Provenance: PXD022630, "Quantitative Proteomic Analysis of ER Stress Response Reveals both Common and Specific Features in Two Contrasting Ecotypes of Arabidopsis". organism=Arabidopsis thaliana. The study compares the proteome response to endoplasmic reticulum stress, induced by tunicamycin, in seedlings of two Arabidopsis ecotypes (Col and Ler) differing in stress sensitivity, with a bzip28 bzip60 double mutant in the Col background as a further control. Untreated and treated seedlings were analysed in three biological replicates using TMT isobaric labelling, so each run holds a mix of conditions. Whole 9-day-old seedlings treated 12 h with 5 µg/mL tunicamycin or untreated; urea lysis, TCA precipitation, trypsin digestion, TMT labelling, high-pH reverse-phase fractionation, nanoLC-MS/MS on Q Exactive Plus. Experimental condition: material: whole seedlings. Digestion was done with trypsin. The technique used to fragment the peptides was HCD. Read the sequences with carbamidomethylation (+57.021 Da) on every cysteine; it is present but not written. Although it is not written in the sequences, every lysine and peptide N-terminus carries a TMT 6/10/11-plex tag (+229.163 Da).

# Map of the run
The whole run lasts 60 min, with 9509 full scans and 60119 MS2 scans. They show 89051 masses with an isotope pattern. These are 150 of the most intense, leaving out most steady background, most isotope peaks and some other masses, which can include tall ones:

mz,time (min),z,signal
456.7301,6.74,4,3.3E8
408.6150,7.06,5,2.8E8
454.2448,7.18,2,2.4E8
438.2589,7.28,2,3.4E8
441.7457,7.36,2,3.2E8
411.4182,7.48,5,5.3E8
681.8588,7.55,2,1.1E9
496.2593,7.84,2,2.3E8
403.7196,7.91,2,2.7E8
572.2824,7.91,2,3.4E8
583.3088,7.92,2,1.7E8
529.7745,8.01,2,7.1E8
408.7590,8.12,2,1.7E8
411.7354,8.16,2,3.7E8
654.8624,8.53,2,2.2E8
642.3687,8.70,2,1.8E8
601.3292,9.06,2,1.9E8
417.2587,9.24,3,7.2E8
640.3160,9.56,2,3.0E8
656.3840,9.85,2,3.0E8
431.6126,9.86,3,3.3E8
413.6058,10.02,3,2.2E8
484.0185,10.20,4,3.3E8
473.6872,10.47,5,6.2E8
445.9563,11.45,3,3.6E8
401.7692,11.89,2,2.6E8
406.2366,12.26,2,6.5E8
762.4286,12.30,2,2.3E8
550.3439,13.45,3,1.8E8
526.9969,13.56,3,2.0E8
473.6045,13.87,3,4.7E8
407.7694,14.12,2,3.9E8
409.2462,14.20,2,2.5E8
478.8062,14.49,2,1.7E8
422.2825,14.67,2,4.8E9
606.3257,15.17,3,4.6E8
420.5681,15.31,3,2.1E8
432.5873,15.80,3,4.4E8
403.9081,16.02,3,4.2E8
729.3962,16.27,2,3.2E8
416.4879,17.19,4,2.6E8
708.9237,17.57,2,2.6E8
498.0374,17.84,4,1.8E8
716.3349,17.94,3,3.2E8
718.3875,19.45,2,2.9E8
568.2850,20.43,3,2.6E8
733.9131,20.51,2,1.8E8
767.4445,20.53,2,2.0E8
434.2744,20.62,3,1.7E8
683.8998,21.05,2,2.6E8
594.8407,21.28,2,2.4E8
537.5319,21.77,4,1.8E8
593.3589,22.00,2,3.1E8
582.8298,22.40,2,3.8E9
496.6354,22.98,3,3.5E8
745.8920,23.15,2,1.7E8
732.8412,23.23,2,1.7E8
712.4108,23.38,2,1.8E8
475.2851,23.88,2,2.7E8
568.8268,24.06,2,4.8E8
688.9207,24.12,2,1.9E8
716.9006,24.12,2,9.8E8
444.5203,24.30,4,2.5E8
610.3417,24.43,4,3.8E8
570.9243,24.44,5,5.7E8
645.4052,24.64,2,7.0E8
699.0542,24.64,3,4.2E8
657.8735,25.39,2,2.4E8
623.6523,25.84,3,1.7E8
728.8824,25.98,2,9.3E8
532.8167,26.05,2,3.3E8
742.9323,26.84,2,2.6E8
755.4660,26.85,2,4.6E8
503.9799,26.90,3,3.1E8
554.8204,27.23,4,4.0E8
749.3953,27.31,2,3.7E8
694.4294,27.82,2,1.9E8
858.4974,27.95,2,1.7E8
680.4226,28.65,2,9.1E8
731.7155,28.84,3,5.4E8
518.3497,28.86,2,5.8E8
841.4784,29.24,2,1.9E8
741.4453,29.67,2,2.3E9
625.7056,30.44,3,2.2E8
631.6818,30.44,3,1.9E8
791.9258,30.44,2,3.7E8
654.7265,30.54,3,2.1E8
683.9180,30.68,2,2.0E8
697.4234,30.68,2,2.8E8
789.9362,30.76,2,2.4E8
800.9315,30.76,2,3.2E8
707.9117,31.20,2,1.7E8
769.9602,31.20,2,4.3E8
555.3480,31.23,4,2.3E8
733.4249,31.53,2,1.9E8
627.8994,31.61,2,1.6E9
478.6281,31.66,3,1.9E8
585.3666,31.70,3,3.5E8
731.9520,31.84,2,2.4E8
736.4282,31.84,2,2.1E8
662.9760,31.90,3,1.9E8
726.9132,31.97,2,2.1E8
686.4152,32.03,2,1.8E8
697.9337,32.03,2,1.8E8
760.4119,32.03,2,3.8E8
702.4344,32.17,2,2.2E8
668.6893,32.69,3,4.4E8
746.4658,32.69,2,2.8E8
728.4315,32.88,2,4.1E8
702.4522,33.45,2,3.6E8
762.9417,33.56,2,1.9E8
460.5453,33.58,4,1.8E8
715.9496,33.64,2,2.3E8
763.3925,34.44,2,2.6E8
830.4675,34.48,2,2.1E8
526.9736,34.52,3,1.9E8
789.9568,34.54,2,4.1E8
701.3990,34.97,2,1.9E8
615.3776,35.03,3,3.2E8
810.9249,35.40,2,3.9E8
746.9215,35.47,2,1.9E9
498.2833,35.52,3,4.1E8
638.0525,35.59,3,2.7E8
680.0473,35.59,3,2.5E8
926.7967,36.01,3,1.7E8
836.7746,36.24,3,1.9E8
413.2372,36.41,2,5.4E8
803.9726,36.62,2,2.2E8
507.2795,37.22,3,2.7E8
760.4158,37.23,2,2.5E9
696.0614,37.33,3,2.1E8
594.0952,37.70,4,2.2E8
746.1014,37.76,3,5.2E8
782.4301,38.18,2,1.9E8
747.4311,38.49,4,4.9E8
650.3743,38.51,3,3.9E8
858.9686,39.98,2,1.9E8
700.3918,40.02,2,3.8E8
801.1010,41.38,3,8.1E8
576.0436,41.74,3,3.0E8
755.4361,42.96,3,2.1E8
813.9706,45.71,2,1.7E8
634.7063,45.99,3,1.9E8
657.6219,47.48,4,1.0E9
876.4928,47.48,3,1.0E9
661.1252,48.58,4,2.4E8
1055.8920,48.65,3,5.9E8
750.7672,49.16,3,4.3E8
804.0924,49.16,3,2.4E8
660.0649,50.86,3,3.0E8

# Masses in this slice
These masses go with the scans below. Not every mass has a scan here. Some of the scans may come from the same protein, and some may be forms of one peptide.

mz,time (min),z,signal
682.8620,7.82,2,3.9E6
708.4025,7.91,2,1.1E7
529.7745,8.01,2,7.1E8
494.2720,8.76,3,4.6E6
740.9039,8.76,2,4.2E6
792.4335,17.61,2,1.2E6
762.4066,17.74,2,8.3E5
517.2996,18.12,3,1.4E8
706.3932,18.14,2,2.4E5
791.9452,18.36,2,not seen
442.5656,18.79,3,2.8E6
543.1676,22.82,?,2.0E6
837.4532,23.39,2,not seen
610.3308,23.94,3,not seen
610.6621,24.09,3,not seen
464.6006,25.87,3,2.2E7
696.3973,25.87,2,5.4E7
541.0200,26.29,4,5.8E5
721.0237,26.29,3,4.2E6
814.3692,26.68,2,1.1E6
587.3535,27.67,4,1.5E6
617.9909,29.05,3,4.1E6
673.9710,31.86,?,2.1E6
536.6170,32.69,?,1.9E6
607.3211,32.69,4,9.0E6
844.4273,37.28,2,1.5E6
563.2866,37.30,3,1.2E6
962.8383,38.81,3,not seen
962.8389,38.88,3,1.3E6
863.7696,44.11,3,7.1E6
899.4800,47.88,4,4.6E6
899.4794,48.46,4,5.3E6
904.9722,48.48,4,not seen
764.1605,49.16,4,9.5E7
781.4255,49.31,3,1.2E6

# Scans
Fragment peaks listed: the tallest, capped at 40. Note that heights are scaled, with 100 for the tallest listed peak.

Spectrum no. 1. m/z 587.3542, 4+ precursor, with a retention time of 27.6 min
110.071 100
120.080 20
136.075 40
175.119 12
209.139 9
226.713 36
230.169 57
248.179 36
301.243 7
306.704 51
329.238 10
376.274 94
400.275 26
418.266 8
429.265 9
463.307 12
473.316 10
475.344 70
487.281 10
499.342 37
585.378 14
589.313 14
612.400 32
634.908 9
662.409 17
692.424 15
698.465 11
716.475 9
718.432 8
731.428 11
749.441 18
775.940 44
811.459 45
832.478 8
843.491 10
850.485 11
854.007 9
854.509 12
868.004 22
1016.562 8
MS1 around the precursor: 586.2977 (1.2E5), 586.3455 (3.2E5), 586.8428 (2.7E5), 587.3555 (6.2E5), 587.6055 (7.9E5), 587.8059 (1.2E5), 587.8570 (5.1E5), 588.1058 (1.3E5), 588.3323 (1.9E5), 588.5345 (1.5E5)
Peak assignments:
* 376.274 = y1
* 475.344 = y2
* 612.400 = y3
* 306.704 = y3^2
* 634.908 = y7^2
* 692.424 = y8^2
* 329.238 = b1
* 400.275 = b2
* 499.342 = b3
* 662.409 = b4
* 749.441 = b5
* 850.485 = b6
* 718.432 = b9^2
* 775.940 = b10^2
* 811.459 = b11^2
* 868.004 = b12^2
* 731.428 = b5-H2O
* 832.478 = b6-H2O
* 301.243 = a1
* 110.071 = immonium H
* 136.075 = immonium Y
* 230.169 = intact tag
Proposed peptide: VAVYSTIDKDALHVK
Match confidence: 99%
Alternatives: n/a

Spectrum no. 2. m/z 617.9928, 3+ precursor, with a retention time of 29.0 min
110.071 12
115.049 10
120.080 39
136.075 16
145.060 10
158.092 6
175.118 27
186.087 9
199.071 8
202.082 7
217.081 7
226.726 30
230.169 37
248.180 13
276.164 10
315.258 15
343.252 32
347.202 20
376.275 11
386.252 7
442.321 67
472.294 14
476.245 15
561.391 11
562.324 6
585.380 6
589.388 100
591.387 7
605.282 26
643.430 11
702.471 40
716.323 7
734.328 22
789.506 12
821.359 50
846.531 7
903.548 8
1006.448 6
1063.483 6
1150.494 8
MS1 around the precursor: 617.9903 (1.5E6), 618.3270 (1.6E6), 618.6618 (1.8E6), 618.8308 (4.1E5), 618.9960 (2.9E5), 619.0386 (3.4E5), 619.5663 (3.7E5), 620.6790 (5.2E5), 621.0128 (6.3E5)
Peak assignments:
* 175.118 = y1
* 276.164 = y2
* 347.202 = y3
* 476.245 = y4
* 605.282 = y5
* 734.328 = y6
* 821.359 = y7
* 1006.448 = y9
* 1150.494 = y11
* 343.252 = b1
* 442.321 = b2
* 589.388 = b3
* 702.471 = b4
* 789.506 = b5
* 846.531 = b6
* 903.548 = b7
* 158.092 = y1-NH3
* 716.323 = y6-H2O
* 315.258 = a1
* 561.391 = a3
* 115.049 = int. GG
* 145.060 = int. SG
* 186.087 = int. GQ
* 199.071 = int. SE-H2O
* 202.082 = int. SGG
* 217.081 = int. SE
* 120.080 = immonium F
* 230.169 = intact tag
Proposed peptide: IVFLSGGQSEEEATR
Match confidence: 99%
Alternatives: n/a

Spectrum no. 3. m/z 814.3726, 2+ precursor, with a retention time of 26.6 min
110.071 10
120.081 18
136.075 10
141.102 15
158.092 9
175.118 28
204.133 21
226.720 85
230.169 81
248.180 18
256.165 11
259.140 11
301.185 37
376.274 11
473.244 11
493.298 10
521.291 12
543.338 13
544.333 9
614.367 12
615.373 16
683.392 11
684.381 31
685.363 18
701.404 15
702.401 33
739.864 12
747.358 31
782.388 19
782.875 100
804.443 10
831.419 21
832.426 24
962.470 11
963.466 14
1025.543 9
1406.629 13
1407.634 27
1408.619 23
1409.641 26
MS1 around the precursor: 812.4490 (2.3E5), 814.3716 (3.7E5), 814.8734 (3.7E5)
Peak assignments:
* 175.118 = y1
* 521.291 = b3
* 831.419 = b5
* 962.470 = b6
* 158.092 = y1-NH3
* 259.140 = y2-NH3
* 473.244 = y4-CH4SO
* 493.298 = a3
* 120.081 = immonium F
* 136.075 = immonium Y
* 230.169 = intact tag
Proposed peptide: GSFYFMEM[Oxidation]NTR
Match confidence: 90%
Alternatives: GSFYFM[Oxidation]EMNTR 10%
The fragments leave the site open.

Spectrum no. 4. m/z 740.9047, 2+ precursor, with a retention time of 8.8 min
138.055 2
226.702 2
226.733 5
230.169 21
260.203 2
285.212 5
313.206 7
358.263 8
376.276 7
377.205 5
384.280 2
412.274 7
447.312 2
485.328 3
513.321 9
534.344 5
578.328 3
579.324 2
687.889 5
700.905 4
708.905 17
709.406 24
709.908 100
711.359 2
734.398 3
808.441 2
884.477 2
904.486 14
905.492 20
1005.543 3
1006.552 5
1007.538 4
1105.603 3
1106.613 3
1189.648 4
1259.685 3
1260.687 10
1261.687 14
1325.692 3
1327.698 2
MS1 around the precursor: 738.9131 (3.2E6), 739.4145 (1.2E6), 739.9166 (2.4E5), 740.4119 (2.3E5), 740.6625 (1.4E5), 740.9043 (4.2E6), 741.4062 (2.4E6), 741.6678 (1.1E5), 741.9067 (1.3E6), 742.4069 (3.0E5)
Peak assignments:
* 376.276 = y1
* 447.312 = y2
* 534.344 = y3
* 904.486 = y7
* 1005.543 = y8
* 377.205 = b1
* 358.263 = y1-H2O
* 412.274 = b2-CH4SO
* 513.321 = b3-CH4SO
* 708.905 = p-CH4SO^2
* 230.169 = intact tag
* 709.406 = p-CH4SO^2 M+1
Proposed peptide: M[Oxidation]VTPGSESAK
Match confidence: 90%
Alternatives: n/a

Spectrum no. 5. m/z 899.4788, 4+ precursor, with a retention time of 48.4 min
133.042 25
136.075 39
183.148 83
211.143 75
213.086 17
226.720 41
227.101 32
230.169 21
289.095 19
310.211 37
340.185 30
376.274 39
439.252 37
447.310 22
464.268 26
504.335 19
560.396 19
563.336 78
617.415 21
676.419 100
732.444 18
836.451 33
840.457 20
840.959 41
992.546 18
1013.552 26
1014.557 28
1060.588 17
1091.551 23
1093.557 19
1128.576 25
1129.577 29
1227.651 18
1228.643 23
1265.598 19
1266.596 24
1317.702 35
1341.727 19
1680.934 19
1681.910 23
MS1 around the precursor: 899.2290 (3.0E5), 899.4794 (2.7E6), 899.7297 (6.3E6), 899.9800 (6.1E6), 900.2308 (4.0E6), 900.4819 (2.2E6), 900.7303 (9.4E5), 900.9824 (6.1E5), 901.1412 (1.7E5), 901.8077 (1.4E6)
Peak assignments:
* 376.274 = y1
* 1014.557 = y7
* 1129.577 = y8
* 1228.643 = y9
* 1341.727 = y10
* 1680.934 = y13
* 840.959 = y13^2
* 464.268 = b2
* 563.336 = b3
* 676.419 = b4
* 836.451 = b5
* 1093.557 = b7
* 310.211 = int. LVP
* 340.185 = int. PEI
* 439.252 = int. PIVE
* 133.042 = immonium C(cam)
* 136.075 = immonium Y
* 230.169 = intact tag
* 1681.910 = y13 M+1
Proposed peptide: YAVICQENGLVPIVEPEILVDGSHDIEK
Match confidence: 60%
Alternatives: YAVICQENGLVPIVEPEILVDGSHDIQK selected as M+1 30%
The evidence is split between these peptides.

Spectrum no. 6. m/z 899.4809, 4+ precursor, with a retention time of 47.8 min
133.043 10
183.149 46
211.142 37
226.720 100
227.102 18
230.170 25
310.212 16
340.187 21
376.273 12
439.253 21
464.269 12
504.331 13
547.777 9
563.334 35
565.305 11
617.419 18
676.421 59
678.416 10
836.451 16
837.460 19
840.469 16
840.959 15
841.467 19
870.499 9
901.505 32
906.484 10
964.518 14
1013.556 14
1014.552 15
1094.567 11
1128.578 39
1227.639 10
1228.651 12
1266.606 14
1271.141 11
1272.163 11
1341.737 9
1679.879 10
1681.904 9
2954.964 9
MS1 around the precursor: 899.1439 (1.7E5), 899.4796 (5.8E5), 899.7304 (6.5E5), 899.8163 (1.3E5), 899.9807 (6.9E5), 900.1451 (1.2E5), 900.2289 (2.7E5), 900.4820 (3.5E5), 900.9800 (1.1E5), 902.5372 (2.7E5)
Peak assignments:
* 376.273 = y1
* 870.499 = y5
* 1014.552 = y7
* 565.305 = y8^2
* 1228.651 = y9
* 1341.737 = y10
* 840.959 = y13^2
* 464.269 = b2
* 563.334 = b3
* 676.421 = b4
* 836.451 = b5
* 964.518 = b6
* 310.212 = int. LVP
* 340.187 = int. PEI
* 439.253 = int. PIVE
* 133.043 = immonium C(cam)
* 230.170 = intact tag
* 841.467 = y13^2 M+1
Proposed peptide: YAVICQENGLVPIVEPEILVDGSHDIEK
Match confidence: 75%
Alternatives: YAVICQENGLVPIVEPEILVDGSHDIQK selected as M+1 15%
The evidence is split between these peptides.

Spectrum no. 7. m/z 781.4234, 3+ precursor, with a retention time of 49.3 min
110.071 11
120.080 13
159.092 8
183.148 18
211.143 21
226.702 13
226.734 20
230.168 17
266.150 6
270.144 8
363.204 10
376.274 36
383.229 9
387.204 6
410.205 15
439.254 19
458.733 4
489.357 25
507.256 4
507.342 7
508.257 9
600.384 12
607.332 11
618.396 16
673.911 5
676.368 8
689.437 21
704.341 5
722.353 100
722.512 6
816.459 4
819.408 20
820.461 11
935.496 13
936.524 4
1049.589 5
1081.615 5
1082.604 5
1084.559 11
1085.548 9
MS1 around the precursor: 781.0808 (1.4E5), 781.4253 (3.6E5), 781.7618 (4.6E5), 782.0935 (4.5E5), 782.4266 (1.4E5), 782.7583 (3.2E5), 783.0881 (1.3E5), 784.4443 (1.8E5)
Peak assignments:
* 376.274 = y1
* 489.357 = y2
* 618.396 = y3
* 689.437 = y4
* 820.461 = y5
* 935.496 = y6
* 508.257 = b2
* 607.332 = b3
* 722.353 = b4
* 819.408 = b5
* 1084.559 = b8
* 600.384 = y3-H2O
* 704.341 = b4-H2O
* 183.148 = int. PL-CO
* 211.143 = int. PL
* 266.150 = int. PPA
* 363.204 = int. PPPA
* 439.254 = int. PLLD
* 230.168 = intact tag
* 1085.548 = b8 M+1
Proposed peptide: DYVDPPPAPLLDMAELK
Match confidence: 99%
Alternatives: n/a

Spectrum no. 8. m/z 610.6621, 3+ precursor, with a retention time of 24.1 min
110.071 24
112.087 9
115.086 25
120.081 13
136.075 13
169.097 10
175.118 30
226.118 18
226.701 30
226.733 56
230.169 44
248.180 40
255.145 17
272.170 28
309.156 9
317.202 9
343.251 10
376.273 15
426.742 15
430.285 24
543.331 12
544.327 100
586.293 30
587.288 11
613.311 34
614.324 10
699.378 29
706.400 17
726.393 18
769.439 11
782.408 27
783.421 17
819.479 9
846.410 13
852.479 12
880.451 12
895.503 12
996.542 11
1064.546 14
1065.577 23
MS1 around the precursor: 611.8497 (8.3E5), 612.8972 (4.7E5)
Peak assignments:
* 175.118 = y1
* 272.170 = y2
* 586.293 = y5
* 699.378 = y6
* 846.410 = y7
* 317.202 = b1
* 430.285 = b2
* 544.327 = b3
* 769.439 = b5
* 255.145 = y2-NH3
* 782.408 = y7-CH4SO
* 895.503 = y8-CH4SO
* 996.542 = y9-CH4SO
* 852.479 = b6-H2O
* 587.288 = int. PQTIM[Oxidation]
* 112.087 = immonium R-NH3
* 230.169 = intact tag
* 783.421 = y7-CH4SO M+1
Proposed peptide: SINPQTIM[Oxidation]LGQEPR selected as M+1
Match confidence: 99%
Alternatives: n/a

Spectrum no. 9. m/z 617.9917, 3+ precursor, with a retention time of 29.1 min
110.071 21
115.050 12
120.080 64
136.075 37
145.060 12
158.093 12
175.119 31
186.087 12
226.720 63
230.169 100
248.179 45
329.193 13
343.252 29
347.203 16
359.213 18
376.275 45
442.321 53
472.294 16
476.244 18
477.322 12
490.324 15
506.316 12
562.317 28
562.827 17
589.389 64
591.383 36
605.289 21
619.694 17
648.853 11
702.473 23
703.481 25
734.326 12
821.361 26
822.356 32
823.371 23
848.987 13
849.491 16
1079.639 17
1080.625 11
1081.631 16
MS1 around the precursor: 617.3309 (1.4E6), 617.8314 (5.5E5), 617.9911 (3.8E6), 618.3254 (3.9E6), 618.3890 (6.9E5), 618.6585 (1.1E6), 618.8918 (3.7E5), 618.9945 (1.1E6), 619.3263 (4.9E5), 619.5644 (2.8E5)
The same precursor as scan 2 and at about the same time. The peaks in common include that scan's b3, b4, y1, y3, y4, y5, y6 and y7.
Peak assignments:
* 175.119 = y1
* 347.203 = y3
* 476.244 = y4
* 605.289 = y5
* 734.326 = y6
* 821.361 = y7
* 343.252 = b1
* 442.321 = b2
* 589.389 = b3
* 702.473 = b4
* 158.093 = y1-NH3
* 329.193 = y3-H2O
* 120.080 = immonium F
* 230.169 = intact tag
Proposed peptide: IVFLSGGQSEEEATR
Match confidence: 99%
Alternatives: n/a

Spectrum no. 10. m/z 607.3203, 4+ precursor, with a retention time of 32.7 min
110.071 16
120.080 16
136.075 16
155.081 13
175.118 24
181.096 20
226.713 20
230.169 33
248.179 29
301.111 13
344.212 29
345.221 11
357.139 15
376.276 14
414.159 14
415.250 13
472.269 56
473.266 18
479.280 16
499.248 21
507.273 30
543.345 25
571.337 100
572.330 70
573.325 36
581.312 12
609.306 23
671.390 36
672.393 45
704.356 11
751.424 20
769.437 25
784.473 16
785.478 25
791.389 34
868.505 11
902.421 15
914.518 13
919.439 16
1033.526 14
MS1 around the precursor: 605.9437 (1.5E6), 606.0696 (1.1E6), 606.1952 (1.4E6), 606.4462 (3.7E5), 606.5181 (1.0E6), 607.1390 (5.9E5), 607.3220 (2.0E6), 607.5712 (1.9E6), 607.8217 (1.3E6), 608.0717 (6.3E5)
Peak assignments:
* 175.118 = y1
* 345.221 = y3
* 704.356 = y6
* 791.389 = y7
* 919.439 = y8
* 344.212 = b1
* 415.250 = b2
* 472.269 = b3
* 571.337 = b4
* 769.437 = b6
* 868.505 = b7
* 902.421 = y8-NH3
* 1033.526 = y21-NH3^2
* 751.424 = b6-H2O
* 543.345 = a4
* 155.081 = int. PG
* 357.139 = int. PGSD
* 414.159 = int. PGSDG
* 230.169 = intact tag
* 473.266 = b3 M+1
Proposed peptide: NAGVPTVPGSDGLLQSTEEAVR
Match confidence: 99%
Alternatives: n/a

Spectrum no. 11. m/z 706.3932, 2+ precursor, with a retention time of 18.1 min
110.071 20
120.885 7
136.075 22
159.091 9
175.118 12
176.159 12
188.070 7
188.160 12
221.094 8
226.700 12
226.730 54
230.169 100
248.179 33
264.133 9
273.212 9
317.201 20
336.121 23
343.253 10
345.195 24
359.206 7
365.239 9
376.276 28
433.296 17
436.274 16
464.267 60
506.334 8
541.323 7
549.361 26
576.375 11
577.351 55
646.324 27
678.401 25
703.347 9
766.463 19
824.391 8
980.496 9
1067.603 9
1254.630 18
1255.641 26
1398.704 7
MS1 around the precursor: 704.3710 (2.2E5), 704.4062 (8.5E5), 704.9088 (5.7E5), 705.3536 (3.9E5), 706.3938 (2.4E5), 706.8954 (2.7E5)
Peak assignments:
* 376.276 = y1
* 433.296 = y2
* 766.463 = y5
* 1067.603 = y8
* 345.195 = b1
* 646.324 = b4
* 703.347 = b5
* 317.201 = a1
* 136.075 = immonium Y
* 230.169 = intact tag
Proposed peptide: DVSDGLYGK
Match confidence: 90%
Alternatives: n/a

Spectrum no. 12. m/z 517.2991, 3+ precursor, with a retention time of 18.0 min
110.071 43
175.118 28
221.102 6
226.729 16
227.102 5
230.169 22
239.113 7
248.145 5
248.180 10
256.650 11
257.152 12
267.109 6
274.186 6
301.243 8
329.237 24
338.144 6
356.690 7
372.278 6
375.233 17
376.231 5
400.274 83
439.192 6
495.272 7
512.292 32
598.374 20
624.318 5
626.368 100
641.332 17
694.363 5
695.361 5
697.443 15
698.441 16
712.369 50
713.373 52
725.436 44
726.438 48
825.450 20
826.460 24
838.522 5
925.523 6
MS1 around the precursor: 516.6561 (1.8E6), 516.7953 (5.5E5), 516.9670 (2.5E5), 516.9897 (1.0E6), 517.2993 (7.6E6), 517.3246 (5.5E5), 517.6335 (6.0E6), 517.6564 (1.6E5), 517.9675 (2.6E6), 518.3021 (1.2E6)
Peak assignments:
* 175.118 = y1
* 274.186 = y2
* 375.233 = y3
* 512.292 = y4
* 256.650 = y4^2
* 641.332 = y5
* 712.369 = y6
* 356.690 = y6^2
* 825.450 = y7
* 329.237 = b1
* 400.274 = b2
* 626.368 = b4
* 725.436 = b5
* 838.522 = b6
* 694.363 = y6-H2O
* 301.243 = a1
* 372.278 = a2
* 598.374 = a4
* 697.443 = a5
* 221.102 = int. HT-H2O
* 227.102 = int. PE
* 239.113 = int. HT
* 267.109 = int. EH
* 338.144 = int. AEH
* 439.192 = int. AEHT
* 110.071 = immonium H
* 230.169 = intact tag
* 376.231 = y3 M+1
Proposed peptide: VAPEVIAEHTVR
Match confidence: 99%
Alternatives: n/a

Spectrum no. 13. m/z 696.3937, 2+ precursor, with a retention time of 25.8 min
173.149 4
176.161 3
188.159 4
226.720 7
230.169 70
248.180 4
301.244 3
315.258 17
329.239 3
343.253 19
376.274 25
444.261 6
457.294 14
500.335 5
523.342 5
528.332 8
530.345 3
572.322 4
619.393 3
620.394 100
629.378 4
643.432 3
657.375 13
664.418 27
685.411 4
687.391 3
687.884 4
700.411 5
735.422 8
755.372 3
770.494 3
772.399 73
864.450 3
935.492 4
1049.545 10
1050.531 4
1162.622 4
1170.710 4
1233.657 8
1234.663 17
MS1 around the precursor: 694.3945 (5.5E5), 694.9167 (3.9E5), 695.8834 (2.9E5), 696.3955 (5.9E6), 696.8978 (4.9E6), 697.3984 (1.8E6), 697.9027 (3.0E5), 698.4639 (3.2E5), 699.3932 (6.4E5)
Peak assignments:
* 376.274 = y1
* 523.342 = y2
* 620.394 = y3
* 735.422 = y4
* 935.492 = y6
* 1049.545 = y7
* 343.253 = b1
* 457.294 = b2
* 528.332 = b3
* 657.375 = b4
* 772.399 = b5
* 755.372 = b5-NH3
* 315.258 = a1
* 500.335 = a3
* 629.378 = a4
* 687.391 = p-H2O^2
* 687.884 = p-NH3^2
* 230.169 = intact tag
* 1050.531 = y7 M+1
Proposed peptide: INAEDPFK
Match confidence: 90%
Alternatives: n/a

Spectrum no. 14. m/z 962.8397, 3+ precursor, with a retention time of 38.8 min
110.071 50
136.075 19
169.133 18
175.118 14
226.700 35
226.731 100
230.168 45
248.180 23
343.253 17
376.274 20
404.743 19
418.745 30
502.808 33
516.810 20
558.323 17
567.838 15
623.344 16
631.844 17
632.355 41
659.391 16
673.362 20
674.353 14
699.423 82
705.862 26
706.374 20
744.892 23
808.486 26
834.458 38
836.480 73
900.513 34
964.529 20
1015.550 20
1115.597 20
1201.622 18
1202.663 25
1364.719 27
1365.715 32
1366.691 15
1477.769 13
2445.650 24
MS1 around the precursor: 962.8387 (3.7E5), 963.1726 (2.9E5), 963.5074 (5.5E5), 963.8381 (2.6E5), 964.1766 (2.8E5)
Peak assignments:
* 175.118 = y1
* 674.353 = y5
* 900.513 = y7
* 1015.550 = y8
* 1201.622 = y10
* 1364.719 = y11
* 1477.769 = y12
* 343.253 = b1
* 699.423 = b4
* 836.480 = b5
* 418.745 = b5^2
* 516.810 = b7^2
* 631.844 = b9^2
* 1115.597 = b8-H2O
* 558.323 = b8-H2O^2
* 623.344 = b9-NH3^2
* 834.458 = b12-H2O^2
* 808.486 = a5
* 110.071 = immonium H
* 136.075 = immonium Y
* 230.168 = intact tag
* 1365.715 = y11 M+1
Proposed peptide: IQVEHPVTEM[Oxidation]IYSVDLIEEQIR
Match confidence: 99%
Alternatives: n/a

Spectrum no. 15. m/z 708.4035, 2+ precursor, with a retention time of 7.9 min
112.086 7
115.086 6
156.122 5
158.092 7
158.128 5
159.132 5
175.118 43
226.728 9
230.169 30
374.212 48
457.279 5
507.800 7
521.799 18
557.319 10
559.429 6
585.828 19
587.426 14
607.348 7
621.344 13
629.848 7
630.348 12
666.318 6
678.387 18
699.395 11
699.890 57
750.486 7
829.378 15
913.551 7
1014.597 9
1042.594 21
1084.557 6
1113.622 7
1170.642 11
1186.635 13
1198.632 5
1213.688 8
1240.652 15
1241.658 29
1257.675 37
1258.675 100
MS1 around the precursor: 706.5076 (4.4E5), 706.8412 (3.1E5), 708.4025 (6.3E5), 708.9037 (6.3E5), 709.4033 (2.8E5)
Peak assignments:
* 175.118 = y1
* 374.212 = y4
* 666.318 = y6
* 829.378 = y7
* 587.426 = b1
* 750.486 = b2
* 913.551 = b3
* 1042.594 = b4
* 521.799 = b4^2
* 1113.622 = b5
* 557.319 = b5^2
* 1170.642 = b6
* 585.828 = b6^2
* 621.344 = b7^2
* 158.092 = y1-NH3
* 559.429 = a1
* 1014.597 = a4
* 699.395 = p-H2O^2
* 699.890 = p-NH3^2
* 112.086 = immonium R-NH3
* 230.169 = intact tag
Proposed peptide: KYYEAGAR
Match confidence: 99%
Alternatives: n/a

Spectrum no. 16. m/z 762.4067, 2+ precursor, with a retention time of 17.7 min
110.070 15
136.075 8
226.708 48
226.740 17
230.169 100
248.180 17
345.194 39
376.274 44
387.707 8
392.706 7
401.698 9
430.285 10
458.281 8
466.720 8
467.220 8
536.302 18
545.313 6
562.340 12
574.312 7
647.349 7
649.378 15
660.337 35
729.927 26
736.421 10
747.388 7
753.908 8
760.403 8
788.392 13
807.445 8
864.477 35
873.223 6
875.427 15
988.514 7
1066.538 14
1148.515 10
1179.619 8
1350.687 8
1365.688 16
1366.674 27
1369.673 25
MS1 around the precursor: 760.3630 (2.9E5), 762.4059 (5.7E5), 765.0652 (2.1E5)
Peak assignments:
* 376.274 = y1
* 536.302 = y2
* 649.378 = y3
* 736.421 = y4
* 807.445 = y5
* 864.477 = y6
* 1066.538 = y8
* 1179.619 = y9
* 345.194 = b1
* 458.281 = b2
* 545.313 = b3
* 660.337 = b4
* 788.392 = b6
* 875.427 = b7
* 988.514 = b8
* 430.285 = a2
* 760.403 = a6
* 753.908 = p-NH3^2
* 230.169 = intact tag
Proposed peptide: DLSDGASLCK
Match confidence: 99%
Alternatives: n/a

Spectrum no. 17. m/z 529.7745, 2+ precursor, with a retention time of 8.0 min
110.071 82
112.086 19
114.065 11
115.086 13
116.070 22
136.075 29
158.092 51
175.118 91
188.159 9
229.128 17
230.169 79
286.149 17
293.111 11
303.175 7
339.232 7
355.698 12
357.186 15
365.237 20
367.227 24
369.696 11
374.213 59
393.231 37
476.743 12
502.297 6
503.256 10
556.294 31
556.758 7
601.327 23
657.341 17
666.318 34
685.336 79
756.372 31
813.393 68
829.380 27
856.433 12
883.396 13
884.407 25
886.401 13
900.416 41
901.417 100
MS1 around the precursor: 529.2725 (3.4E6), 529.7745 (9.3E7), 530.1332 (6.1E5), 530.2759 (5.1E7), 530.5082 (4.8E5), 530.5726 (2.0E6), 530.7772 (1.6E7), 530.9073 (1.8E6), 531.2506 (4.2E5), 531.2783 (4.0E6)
Relative to scan 15, this peptide measures about 357.26 Da lighter. Recurring here: that scan's y1, y4 and y6. Moved by the same mass: scan 15's b2 to 393.231 (b1 here), b3 to 556.294 (b2 here), b4 to 685.336 (b3 here), b5 to 756.372 (b4 here), b6 to 813.393 (b5 here).
Peak assignments:
* 175.118 = y1
* 303.175 = y3
* 374.213 = y4
* 503.256 = y5
* 666.318 = y6
* 393.231 = b1
* 556.294 = b2
* 685.336 = b3
* 756.372 = b4
* 813.393 = b5
* 158.092 = y1-NH3
* 229.128 = y2-NH3
* 286.149 = y3-NH3
* 357.186 = y4-NH3
* 365.237 = a1
* 657.341 = a3
* 293.111 = int. YE
* 112.086 = immonium R-NH3
* 136.075 = immonium Y
* 230.169 = intact tag
Proposed peptide: YYEAGAR
Match confidence: 99%
Alternatives: n/a

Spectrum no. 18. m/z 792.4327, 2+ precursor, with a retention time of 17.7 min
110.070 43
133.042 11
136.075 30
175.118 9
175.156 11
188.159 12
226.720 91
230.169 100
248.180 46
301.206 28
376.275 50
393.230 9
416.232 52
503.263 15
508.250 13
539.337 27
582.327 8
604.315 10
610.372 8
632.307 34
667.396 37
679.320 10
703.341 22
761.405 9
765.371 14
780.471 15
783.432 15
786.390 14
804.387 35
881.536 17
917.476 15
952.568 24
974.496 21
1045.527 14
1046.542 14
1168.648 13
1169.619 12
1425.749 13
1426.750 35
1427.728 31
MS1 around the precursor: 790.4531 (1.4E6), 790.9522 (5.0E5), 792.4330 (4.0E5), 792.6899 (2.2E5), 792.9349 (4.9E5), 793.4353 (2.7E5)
Peak assignments:
* 376.275 = y1
* 539.337 = y2
* 610.372 = y3
* 667.396 = y4
* 780.471 = y5
* 881.536 = y6
* 952.568 = y7
* 1168.648 = y9
* 301.206 = b1
* 416.232 = b2
* 503.263 = b3
* 632.307 = b4
* 703.341 = b5
* 804.387 = b6
* 917.476 = b7
* 974.496 = b8
* 1045.527 = b9
* 786.390 = b6-H2O
* 604.315 = a4
* 783.432 = p-H2O^2
* 136.075 = immonium Y
* 230.169 = intact tag
* 1046.542 = b9 M+1
Proposed peptide: AN[Deamidated]SEATLGAYK
Match confidence: 99%
Alternatives: n/a

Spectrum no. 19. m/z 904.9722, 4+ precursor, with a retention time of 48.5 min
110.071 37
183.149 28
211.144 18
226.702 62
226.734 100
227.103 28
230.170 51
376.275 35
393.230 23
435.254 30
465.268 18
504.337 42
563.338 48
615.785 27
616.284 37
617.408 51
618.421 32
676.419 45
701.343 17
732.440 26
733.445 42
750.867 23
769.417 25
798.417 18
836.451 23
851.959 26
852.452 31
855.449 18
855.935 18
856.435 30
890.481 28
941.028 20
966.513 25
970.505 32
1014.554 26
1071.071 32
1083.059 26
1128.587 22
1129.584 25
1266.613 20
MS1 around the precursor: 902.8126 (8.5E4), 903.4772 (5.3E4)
Peak assignments:
* 376.275 = y1
* 618.421 = y3
* 733.445 = y4
* 1014.554 = y7
* 1129.584 = y8
* 851.959 = y13^2
* 1071.071 = y17^2
* 393.230 = b1
* 563.338 = b3
* 676.419 = b4
* 836.451 = b5
* 852.452 = y5-H2O
* 110.071 = immonium H
* 230.170 = intact tag
Proposed peptide: YAVICQENGLVPIVEPEILVDGSHDIEK plus a sodium ion in place of a proton (+21.982 Da), site not determined
Match confidence: 40%
Alternatives: n/a

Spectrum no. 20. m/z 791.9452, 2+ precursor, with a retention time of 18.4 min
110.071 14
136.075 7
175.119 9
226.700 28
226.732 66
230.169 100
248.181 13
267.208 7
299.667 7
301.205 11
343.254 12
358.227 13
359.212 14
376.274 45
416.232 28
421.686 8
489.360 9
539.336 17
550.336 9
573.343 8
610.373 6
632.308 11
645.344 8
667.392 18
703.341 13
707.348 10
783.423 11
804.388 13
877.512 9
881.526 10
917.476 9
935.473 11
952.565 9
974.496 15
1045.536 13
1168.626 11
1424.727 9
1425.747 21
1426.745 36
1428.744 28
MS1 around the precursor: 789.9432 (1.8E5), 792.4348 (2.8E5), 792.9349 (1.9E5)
Against scan 18, the neutral mass is about 0.97 Da lighter. Recurring here: that scan's b1, y1, y2, y3, y4, y6, y7 and y9.
Peak assignments:
* 376.274 = y1
* 539.336 = y2
* 610.373 = y3
* 667.392 = y4
* 881.526 = y6
* 952.565 = y7
* 1168.626 = y9
* 301.205 = b1
* 783.423 = p-NH3^2
* 136.075 = immonium Y
* 230.169 = intact tag
Proposed peptide: ANSEATLGAYK
Match confidence: 99%
Alternatives: n/a

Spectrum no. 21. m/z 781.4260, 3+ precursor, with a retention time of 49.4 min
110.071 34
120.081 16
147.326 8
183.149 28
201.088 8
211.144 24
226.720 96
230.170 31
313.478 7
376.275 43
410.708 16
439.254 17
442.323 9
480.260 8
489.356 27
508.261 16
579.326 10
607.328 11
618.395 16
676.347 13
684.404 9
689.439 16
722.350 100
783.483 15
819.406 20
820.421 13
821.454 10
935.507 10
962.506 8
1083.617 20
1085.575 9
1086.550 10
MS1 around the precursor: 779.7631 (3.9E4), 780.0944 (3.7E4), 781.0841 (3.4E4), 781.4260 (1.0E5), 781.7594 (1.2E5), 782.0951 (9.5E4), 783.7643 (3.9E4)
The same precursor as scan 7 and at about the same time. Recurring here: scan 7's b3, b4, b5, y1, y2, y3, y4 and y6.
Peak assignments:
* 376.275 = y1
* 489.356 = y2
* 618.395 = y3
* 689.439 = y4
* 935.507 = y6
* 508.261 = b2
* 607.328 = b3
* 722.350 = b4
* 819.406 = b5
* 480.260 = a2
* 579.326 = a3
* 183.149 = int. PL-CO
* 201.088 = int. AE
* 211.144 = int. PL
* 439.254 = int. PLLD
* 230.170 = intact tag
* 820.421 = b5 M+1
Proposed peptide: DYVDPPPAPLLDMAELK
Match confidence: 99%
Alternatives: n/a

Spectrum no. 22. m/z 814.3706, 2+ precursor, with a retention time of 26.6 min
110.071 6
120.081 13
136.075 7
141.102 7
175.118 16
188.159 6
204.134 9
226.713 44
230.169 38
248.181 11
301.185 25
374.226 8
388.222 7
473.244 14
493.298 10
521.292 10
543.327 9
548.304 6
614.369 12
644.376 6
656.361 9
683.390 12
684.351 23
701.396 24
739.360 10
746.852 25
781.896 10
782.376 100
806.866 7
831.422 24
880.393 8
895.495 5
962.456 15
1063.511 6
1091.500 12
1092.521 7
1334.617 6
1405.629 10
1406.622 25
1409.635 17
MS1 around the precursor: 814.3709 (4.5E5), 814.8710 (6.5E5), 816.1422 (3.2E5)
Same precursor as scan 3 and at about the same time. Recurring here: that scan's b3, b5, b6 and y1.
Peak assignments:
* 175.118 = y1
* 374.226 = b2
* 521.292 = b3
* 684.351 = b4
* 831.422 = b5
* 962.456 = b6
* 1091.500 = b7
* 473.244 = y4-CH4SO
* 880.393 = y7-CH4SO
* 493.298 = a3
* 656.361 = a4
* 1063.511 = a7
* 782.376 = p-CH4SO^2
* 120.081 = immonium F
* 136.075 = immonium Y
* 230.169 = intact tag
* 1092.521 = b7 M+1
Proposed peptide: GSFYFMEM[Oxidation]NTR
Match confidence: 98%
Alternatives: n/a

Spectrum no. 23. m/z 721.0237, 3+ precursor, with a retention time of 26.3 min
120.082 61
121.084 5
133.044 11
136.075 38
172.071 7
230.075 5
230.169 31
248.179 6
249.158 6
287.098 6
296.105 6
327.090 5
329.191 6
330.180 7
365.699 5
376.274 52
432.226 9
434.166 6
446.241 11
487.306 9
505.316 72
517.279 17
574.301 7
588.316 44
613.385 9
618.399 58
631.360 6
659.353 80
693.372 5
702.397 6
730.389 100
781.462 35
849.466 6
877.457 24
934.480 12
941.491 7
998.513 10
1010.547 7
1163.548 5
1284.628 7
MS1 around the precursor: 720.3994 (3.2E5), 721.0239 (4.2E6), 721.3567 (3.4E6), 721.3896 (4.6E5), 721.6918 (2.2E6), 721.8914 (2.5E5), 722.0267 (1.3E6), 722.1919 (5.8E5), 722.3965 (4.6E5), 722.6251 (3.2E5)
Peak assignments:
* 376.274 = y1
* 505.316 = y2
* 618.399 = y3
* 781.462 = y4
* 941.491 = y5
* 998.513 = y6
* 446.241 = b2
* 517.279 = b3
* 588.316 = b4
* 659.353 = b5
* 730.389 = b6
* 877.457 = b7
* 934.480 = b8
* 1163.548 = b10
* 487.306 = y2-H2O
* 631.360 = a5
* 702.397 = a6
* 849.466 = a7
* 172.071 = int. GN
* 230.075 = int. ND
* 287.098 = int. GND
* 434.166 = int. FGND
* 120.082 = immonium F
* 133.044 = immonium C(cam)
* 136.075 = immonium Y
* 230.169 = intact tag
* 121.084 = immonium F M+1
Proposed peptide: SEAAAAFGNDGCYLEK
Match confidence: 99%
Alternatives: n/a

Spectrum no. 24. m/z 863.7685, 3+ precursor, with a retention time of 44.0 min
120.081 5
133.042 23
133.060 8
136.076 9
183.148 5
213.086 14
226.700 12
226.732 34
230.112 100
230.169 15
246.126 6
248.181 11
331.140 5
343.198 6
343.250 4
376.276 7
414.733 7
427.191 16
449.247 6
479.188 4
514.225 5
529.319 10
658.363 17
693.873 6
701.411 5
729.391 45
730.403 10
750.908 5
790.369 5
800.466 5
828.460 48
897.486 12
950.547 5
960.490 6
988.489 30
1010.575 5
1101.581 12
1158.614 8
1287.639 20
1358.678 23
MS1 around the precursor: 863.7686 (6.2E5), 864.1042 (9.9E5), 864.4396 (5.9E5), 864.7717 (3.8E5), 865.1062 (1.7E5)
Peak assignments:
* 133.060 = y1
* 230.112 = y2
* 343.198 = y3
* 343.250 = b1
* 529.319 = b3
* 658.363 = b4
* 729.391 = b5
* 828.460 = b6
* 988.489 = b7
* 1101.581 = b8
* 1158.614 = b9
* 1287.639 = b10
* 1358.678 = b11
* 213.086 = y2-NH3
* 800.466 = a6
* 960.490 = a7
* 331.140 = int. AVC
* 427.191 = int. PSNQ
* 514.225 = int. PSNQS
* 133.042 = immonium C(cam)
* 136.076 = immonium Y
* 230.169 = intact tag
* 730.403 = b5 M+1
Proposed peptide: LADEAVCIGEAPSNQSYLVIPN
Match confidence: 99%
Alternatives: n/a

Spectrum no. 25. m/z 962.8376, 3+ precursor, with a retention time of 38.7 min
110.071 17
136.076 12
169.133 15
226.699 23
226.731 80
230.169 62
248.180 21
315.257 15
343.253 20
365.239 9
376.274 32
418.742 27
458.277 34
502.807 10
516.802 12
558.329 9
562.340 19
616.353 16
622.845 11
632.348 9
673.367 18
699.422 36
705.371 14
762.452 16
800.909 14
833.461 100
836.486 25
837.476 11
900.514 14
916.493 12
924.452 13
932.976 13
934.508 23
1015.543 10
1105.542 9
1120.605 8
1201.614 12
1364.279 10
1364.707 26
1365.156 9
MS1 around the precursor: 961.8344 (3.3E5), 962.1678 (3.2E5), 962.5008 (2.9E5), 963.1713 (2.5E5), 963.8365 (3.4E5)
The same precursor as scan 14 and at about the same time. Recurring here: that scan's b4, b5, b5^2, b7^2, y7, y8, y10 and y11.
Peak assignments:
* 900.514 = y7
* 1015.543 = y8
* 1201.614 = y10
* 1364.707 = y11
* 343.253 = b1
* 699.422 = b4
* 836.486 = b5
* 418.742 = b5^2
* 516.802 = b7^2
* 705.371 = b10^2
* 916.493 = b6-NH3
* 458.277 = b6-H2O^2
* 558.329 = b8-H2O^2
* 622.845 = b9-H2O^2
* 315.257 = a1
* 110.071 = immonium H
* 136.076 = immonium Y
* 230.169 = intact tag
* 837.476 = b5 M+1
Proposed peptide: IQVEHPVTEM[Oxidation]IYSVDLIEEQIR
Match confidence: 90%
Alternatives: n/a

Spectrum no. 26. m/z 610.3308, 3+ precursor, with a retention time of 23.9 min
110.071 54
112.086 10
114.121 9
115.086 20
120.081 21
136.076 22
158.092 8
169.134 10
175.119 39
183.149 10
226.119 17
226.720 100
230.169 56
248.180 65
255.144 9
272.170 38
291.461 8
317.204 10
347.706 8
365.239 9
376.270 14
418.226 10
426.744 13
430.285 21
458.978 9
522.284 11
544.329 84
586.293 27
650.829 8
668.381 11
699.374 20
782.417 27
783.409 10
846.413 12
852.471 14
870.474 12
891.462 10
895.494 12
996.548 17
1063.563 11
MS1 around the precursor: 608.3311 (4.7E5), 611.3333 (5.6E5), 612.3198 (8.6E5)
Peak assignments:
* 175.119 = y1
* 272.170 = y2
* 586.293 = y5
* 699.374 = y6
* 846.413 = y7
* 317.204 = b1
* 430.285 = b2
* 544.329 = b3
* 870.474 = b6
* 158.092 = y1-NH3
* 255.144 = y2-NH3
* 782.417 = y7-CH4SO
* 895.494 = y8-CH4SO
* 996.548 = y9-CH4SO
* 852.471 = b6-H2O
* 112.086 = immonium R-NH3
* 230.169 = intact tag
* 783.409 = y7-CH4SO M+1
Proposed peptide: SINPQTIM[Oxidation]LGQEPR
Match confidence: 99%
Alternatives: n/a

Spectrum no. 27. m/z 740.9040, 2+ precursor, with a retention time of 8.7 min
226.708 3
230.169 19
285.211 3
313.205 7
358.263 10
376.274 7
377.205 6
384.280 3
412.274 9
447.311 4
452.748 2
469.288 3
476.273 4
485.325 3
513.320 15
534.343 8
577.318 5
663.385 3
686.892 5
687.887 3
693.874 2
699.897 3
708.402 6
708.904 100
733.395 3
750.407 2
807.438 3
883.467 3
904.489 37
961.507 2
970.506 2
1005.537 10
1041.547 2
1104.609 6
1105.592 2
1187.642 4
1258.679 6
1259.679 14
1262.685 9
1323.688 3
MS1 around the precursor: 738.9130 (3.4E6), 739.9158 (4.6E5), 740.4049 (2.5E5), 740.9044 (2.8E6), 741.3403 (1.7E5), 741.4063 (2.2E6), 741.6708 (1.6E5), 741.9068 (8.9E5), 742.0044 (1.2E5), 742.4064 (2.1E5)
Same precursor as scan 4 and at about the same time. Recurring here: scan 4's b1, y1, y2, y3, y7 and y8.
Peak assignments:
* 376.274 = y1
* 447.311 = y2
* 534.343 = y3
* 663.385 = y4
* 807.438 = y6
* 904.489 = y7
* 452.748 = y7^2
* 1005.537 = y8
* 1104.609 = y9
* 377.205 = b1
* 476.273 = b2
* 577.318 = b3
* 358.263 = y1-H2O
* 733.395 = y5-NH3
* 412.274 = b2-CH4SO
* 513.320 = b3-CH4SO
* 883.467 = b7-CH4SO
* 970.506 = b8-CH4SO
* 1041.547 = b9-CH4SO
* 708.904 = p-CH4SO^2
* 230.169 = intact tag
Proposed peptide: M[Oxidation]VTPGSESAK
Match confidence: 99%
Alternatives: n/a

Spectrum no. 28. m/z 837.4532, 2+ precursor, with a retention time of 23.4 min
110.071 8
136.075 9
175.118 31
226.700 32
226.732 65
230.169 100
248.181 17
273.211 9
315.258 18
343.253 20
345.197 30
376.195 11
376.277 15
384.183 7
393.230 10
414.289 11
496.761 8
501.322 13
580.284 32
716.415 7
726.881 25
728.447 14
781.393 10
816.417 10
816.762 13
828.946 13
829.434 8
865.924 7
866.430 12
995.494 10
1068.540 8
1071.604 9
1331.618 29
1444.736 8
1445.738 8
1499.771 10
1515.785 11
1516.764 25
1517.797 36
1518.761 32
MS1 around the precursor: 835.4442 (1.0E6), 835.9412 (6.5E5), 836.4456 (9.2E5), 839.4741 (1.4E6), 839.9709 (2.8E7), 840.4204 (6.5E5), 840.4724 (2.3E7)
Peak assignments:
* 175.118 = y1
* 376.195 = y3
* 343.253 = b1
* 414.289 = b2
* 501.322 = b3
* 728.447 = b5
* 1499.771 = b12
* 315.258 = a1
* 828.946 = p-NH3^2
* 230.169 = intact tag
* 829.434 = p-NH3^2 M+1
Proposed peptide: LASINVENVESNR
Match confidence: 99%
Alternatives: n/a

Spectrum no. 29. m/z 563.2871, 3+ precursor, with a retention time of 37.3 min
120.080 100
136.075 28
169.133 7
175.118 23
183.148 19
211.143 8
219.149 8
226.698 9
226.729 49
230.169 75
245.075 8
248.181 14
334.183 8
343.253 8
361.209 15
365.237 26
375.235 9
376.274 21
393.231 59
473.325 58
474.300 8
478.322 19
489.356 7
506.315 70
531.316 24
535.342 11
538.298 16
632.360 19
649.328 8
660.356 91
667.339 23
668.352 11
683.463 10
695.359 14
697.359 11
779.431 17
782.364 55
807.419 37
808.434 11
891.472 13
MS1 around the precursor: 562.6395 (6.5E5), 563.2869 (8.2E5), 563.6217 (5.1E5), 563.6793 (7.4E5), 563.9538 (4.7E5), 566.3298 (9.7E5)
Peak assignments:
* 175.118 = y1
* 375.235 = y3
* 538.298 = y4
* 667.339 = y5
* 782.364 = y6
* 361.209 = b1
* 474.300 = b2
* 531.316 = b3
* 660.356 = b4
* 807.419 = b5
* 649.328 = y5-H2O
* 632.360 = a4
* 779.431 = a5
* 245.075 = int. DE
* 120.080 = immonium F
* 136.075 = immonium Y
* 230.169 = intact tag
* 668.352 = y5 M+1
* 808.434 = b5 M+1
Proposed peptide: MLGEFVDEYTVR
Match confidence: 99%
Alternatives: n/a

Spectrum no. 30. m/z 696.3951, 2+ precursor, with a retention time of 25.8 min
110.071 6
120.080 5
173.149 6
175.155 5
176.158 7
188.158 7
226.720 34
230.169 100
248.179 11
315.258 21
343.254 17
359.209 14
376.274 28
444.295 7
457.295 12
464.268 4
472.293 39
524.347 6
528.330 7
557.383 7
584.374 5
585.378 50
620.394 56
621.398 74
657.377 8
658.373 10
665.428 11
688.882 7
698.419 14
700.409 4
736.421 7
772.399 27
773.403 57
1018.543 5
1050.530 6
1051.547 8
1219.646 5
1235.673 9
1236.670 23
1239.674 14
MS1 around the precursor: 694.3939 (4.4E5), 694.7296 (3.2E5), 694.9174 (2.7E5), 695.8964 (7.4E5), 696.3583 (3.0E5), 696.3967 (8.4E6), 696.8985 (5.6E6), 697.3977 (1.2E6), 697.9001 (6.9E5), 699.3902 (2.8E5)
Same precursor as scan 13 and at about the same time. Recurring here: that scan's b1, b2, b3, b4, b5, y1 and y3.
Peak assignments:
* 376.274 = y1
* 620.394 = y3
* 343.254 = b1
* 457.295 = b2
* 528.330 = b3
* 657.377 = b4
* 772.399 = b5
* 359.209 = y4-H2O^2
* 315.258 = a1
* 120.080 = immonium F
* 230.169 = intact tag
Proposed peptide: INAEDPFK
Match confidence: 99%
Alternatives: n/a

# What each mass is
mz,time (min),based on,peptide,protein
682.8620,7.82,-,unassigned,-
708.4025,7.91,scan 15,KYYEAGAR,FBA6 (or a close relative)
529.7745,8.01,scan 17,YYEAGAR,FBA6 (or a close relative)
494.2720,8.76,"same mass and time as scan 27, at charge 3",M[Oxidation]VTPGSESAK,FBA6
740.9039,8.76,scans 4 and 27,M[Oxidation]VTPGSESAK,FBA6
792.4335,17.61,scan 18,AN[Deamidated]SEATLGAYK,FBA6
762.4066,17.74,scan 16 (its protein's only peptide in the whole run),DLSDGASLCK,SQE1 (rests on one peptide)
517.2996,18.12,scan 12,VAPEVIAEHTVR,FBA6
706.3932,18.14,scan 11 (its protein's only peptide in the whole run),DVSDGLYGK,SBP3 (rests on one peptide)
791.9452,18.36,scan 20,ANSEATLGAYK,FBA6
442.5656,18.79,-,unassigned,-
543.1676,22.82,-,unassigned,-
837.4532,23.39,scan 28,LASINVENVESNR,FBA6
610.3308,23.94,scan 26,SINPQTIM[Oxidation]LGQEPR,RPN11
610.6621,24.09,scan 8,SINPQTIM[Oxidation]LGQEPR selected as M+1,RPN11
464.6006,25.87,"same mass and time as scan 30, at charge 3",INAEDPFK,CAC2
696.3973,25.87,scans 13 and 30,INAEDPFK,CAC2
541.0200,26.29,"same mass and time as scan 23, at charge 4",SEAAAAFGNDGCYLEK,CAC2
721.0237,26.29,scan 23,SEAAAAFGNDGCYLEK,CAC2
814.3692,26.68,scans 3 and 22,GSFYFMEM[Oxidation]NTR,CAC2
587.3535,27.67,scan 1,VAVYSTIDKDALHVK,CAC2
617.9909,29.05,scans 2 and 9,IVFLSGGQSEEEATR,FBA6 (or a close relative)
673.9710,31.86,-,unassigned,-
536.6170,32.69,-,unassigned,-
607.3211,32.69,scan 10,NAGVPTVPGSDGLLQSTEEAVR,CAC2
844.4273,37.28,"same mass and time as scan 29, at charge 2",MLGEFVDEYTVR,RPN11
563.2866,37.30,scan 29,MLGEFVDEYTVR,RPN11
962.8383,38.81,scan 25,IQVEHPVTEM[Oxidation]IYSVDLIEEQIR,CAC2
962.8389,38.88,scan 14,IQVEHPVTEM[Oxidation]IYSVDLIEEQIR,CAC2
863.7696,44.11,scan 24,LADEAVCIGEAPSNQSYLVIPN,CAC2
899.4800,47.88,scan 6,YAVICQENGLVPIVEPEILVDGSHDIEK (uncertain),"FBA6 (or a close relative), if the peptide is right"
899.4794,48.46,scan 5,YAVICQENGLVPIVEPEILVDGSHDIEK (uncertain),"FBA6 (or a close relative), if the peptide is right"
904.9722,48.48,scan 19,"YAVICQENGLVPIVEPEILVDGSHDIEK plus a sodium ion in place of a proton (+21.982 Da), site not determined (only a guess)","FBA6 (or a close relative), if the peptide is right"
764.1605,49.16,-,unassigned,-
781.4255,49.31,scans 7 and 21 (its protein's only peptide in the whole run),DYVDPPPAPLLDMAELK,PIP2-8 (rests on one peptide)

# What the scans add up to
- Scans 1, 3, 10, 13, 14, 22, 23, 24, 25 and 30: 7 peptides of Biotin carboxylase, chloroplastic (CAC2, O04983). These scans cover residues 101-137, 197-218, 258-273, 354-386 and 411-418 of its 537 residues.
- Scans 2, 4, 9, 12, 15, 17, 18, 20, 27 and 28: 7 peptides of Fructose-bisphosphate aldolase 6, cytosolic (FBA6, Q9SJQ9). These scans cover residues 40-52, 132-139, 228-249, 262-276 and 328-338 of its 358 residues. 3 of the peptides could also come from a close relative. Scans 5, 6 and 19 may belong here too.
- Scans 8, 26 and 29: 2 peptides of 26S proteasome non-ATPase regulatory subunit 14 homolog (RPN11, Q9LT08). These scans cover residues 56-67 and 161-174 of its 308 residues.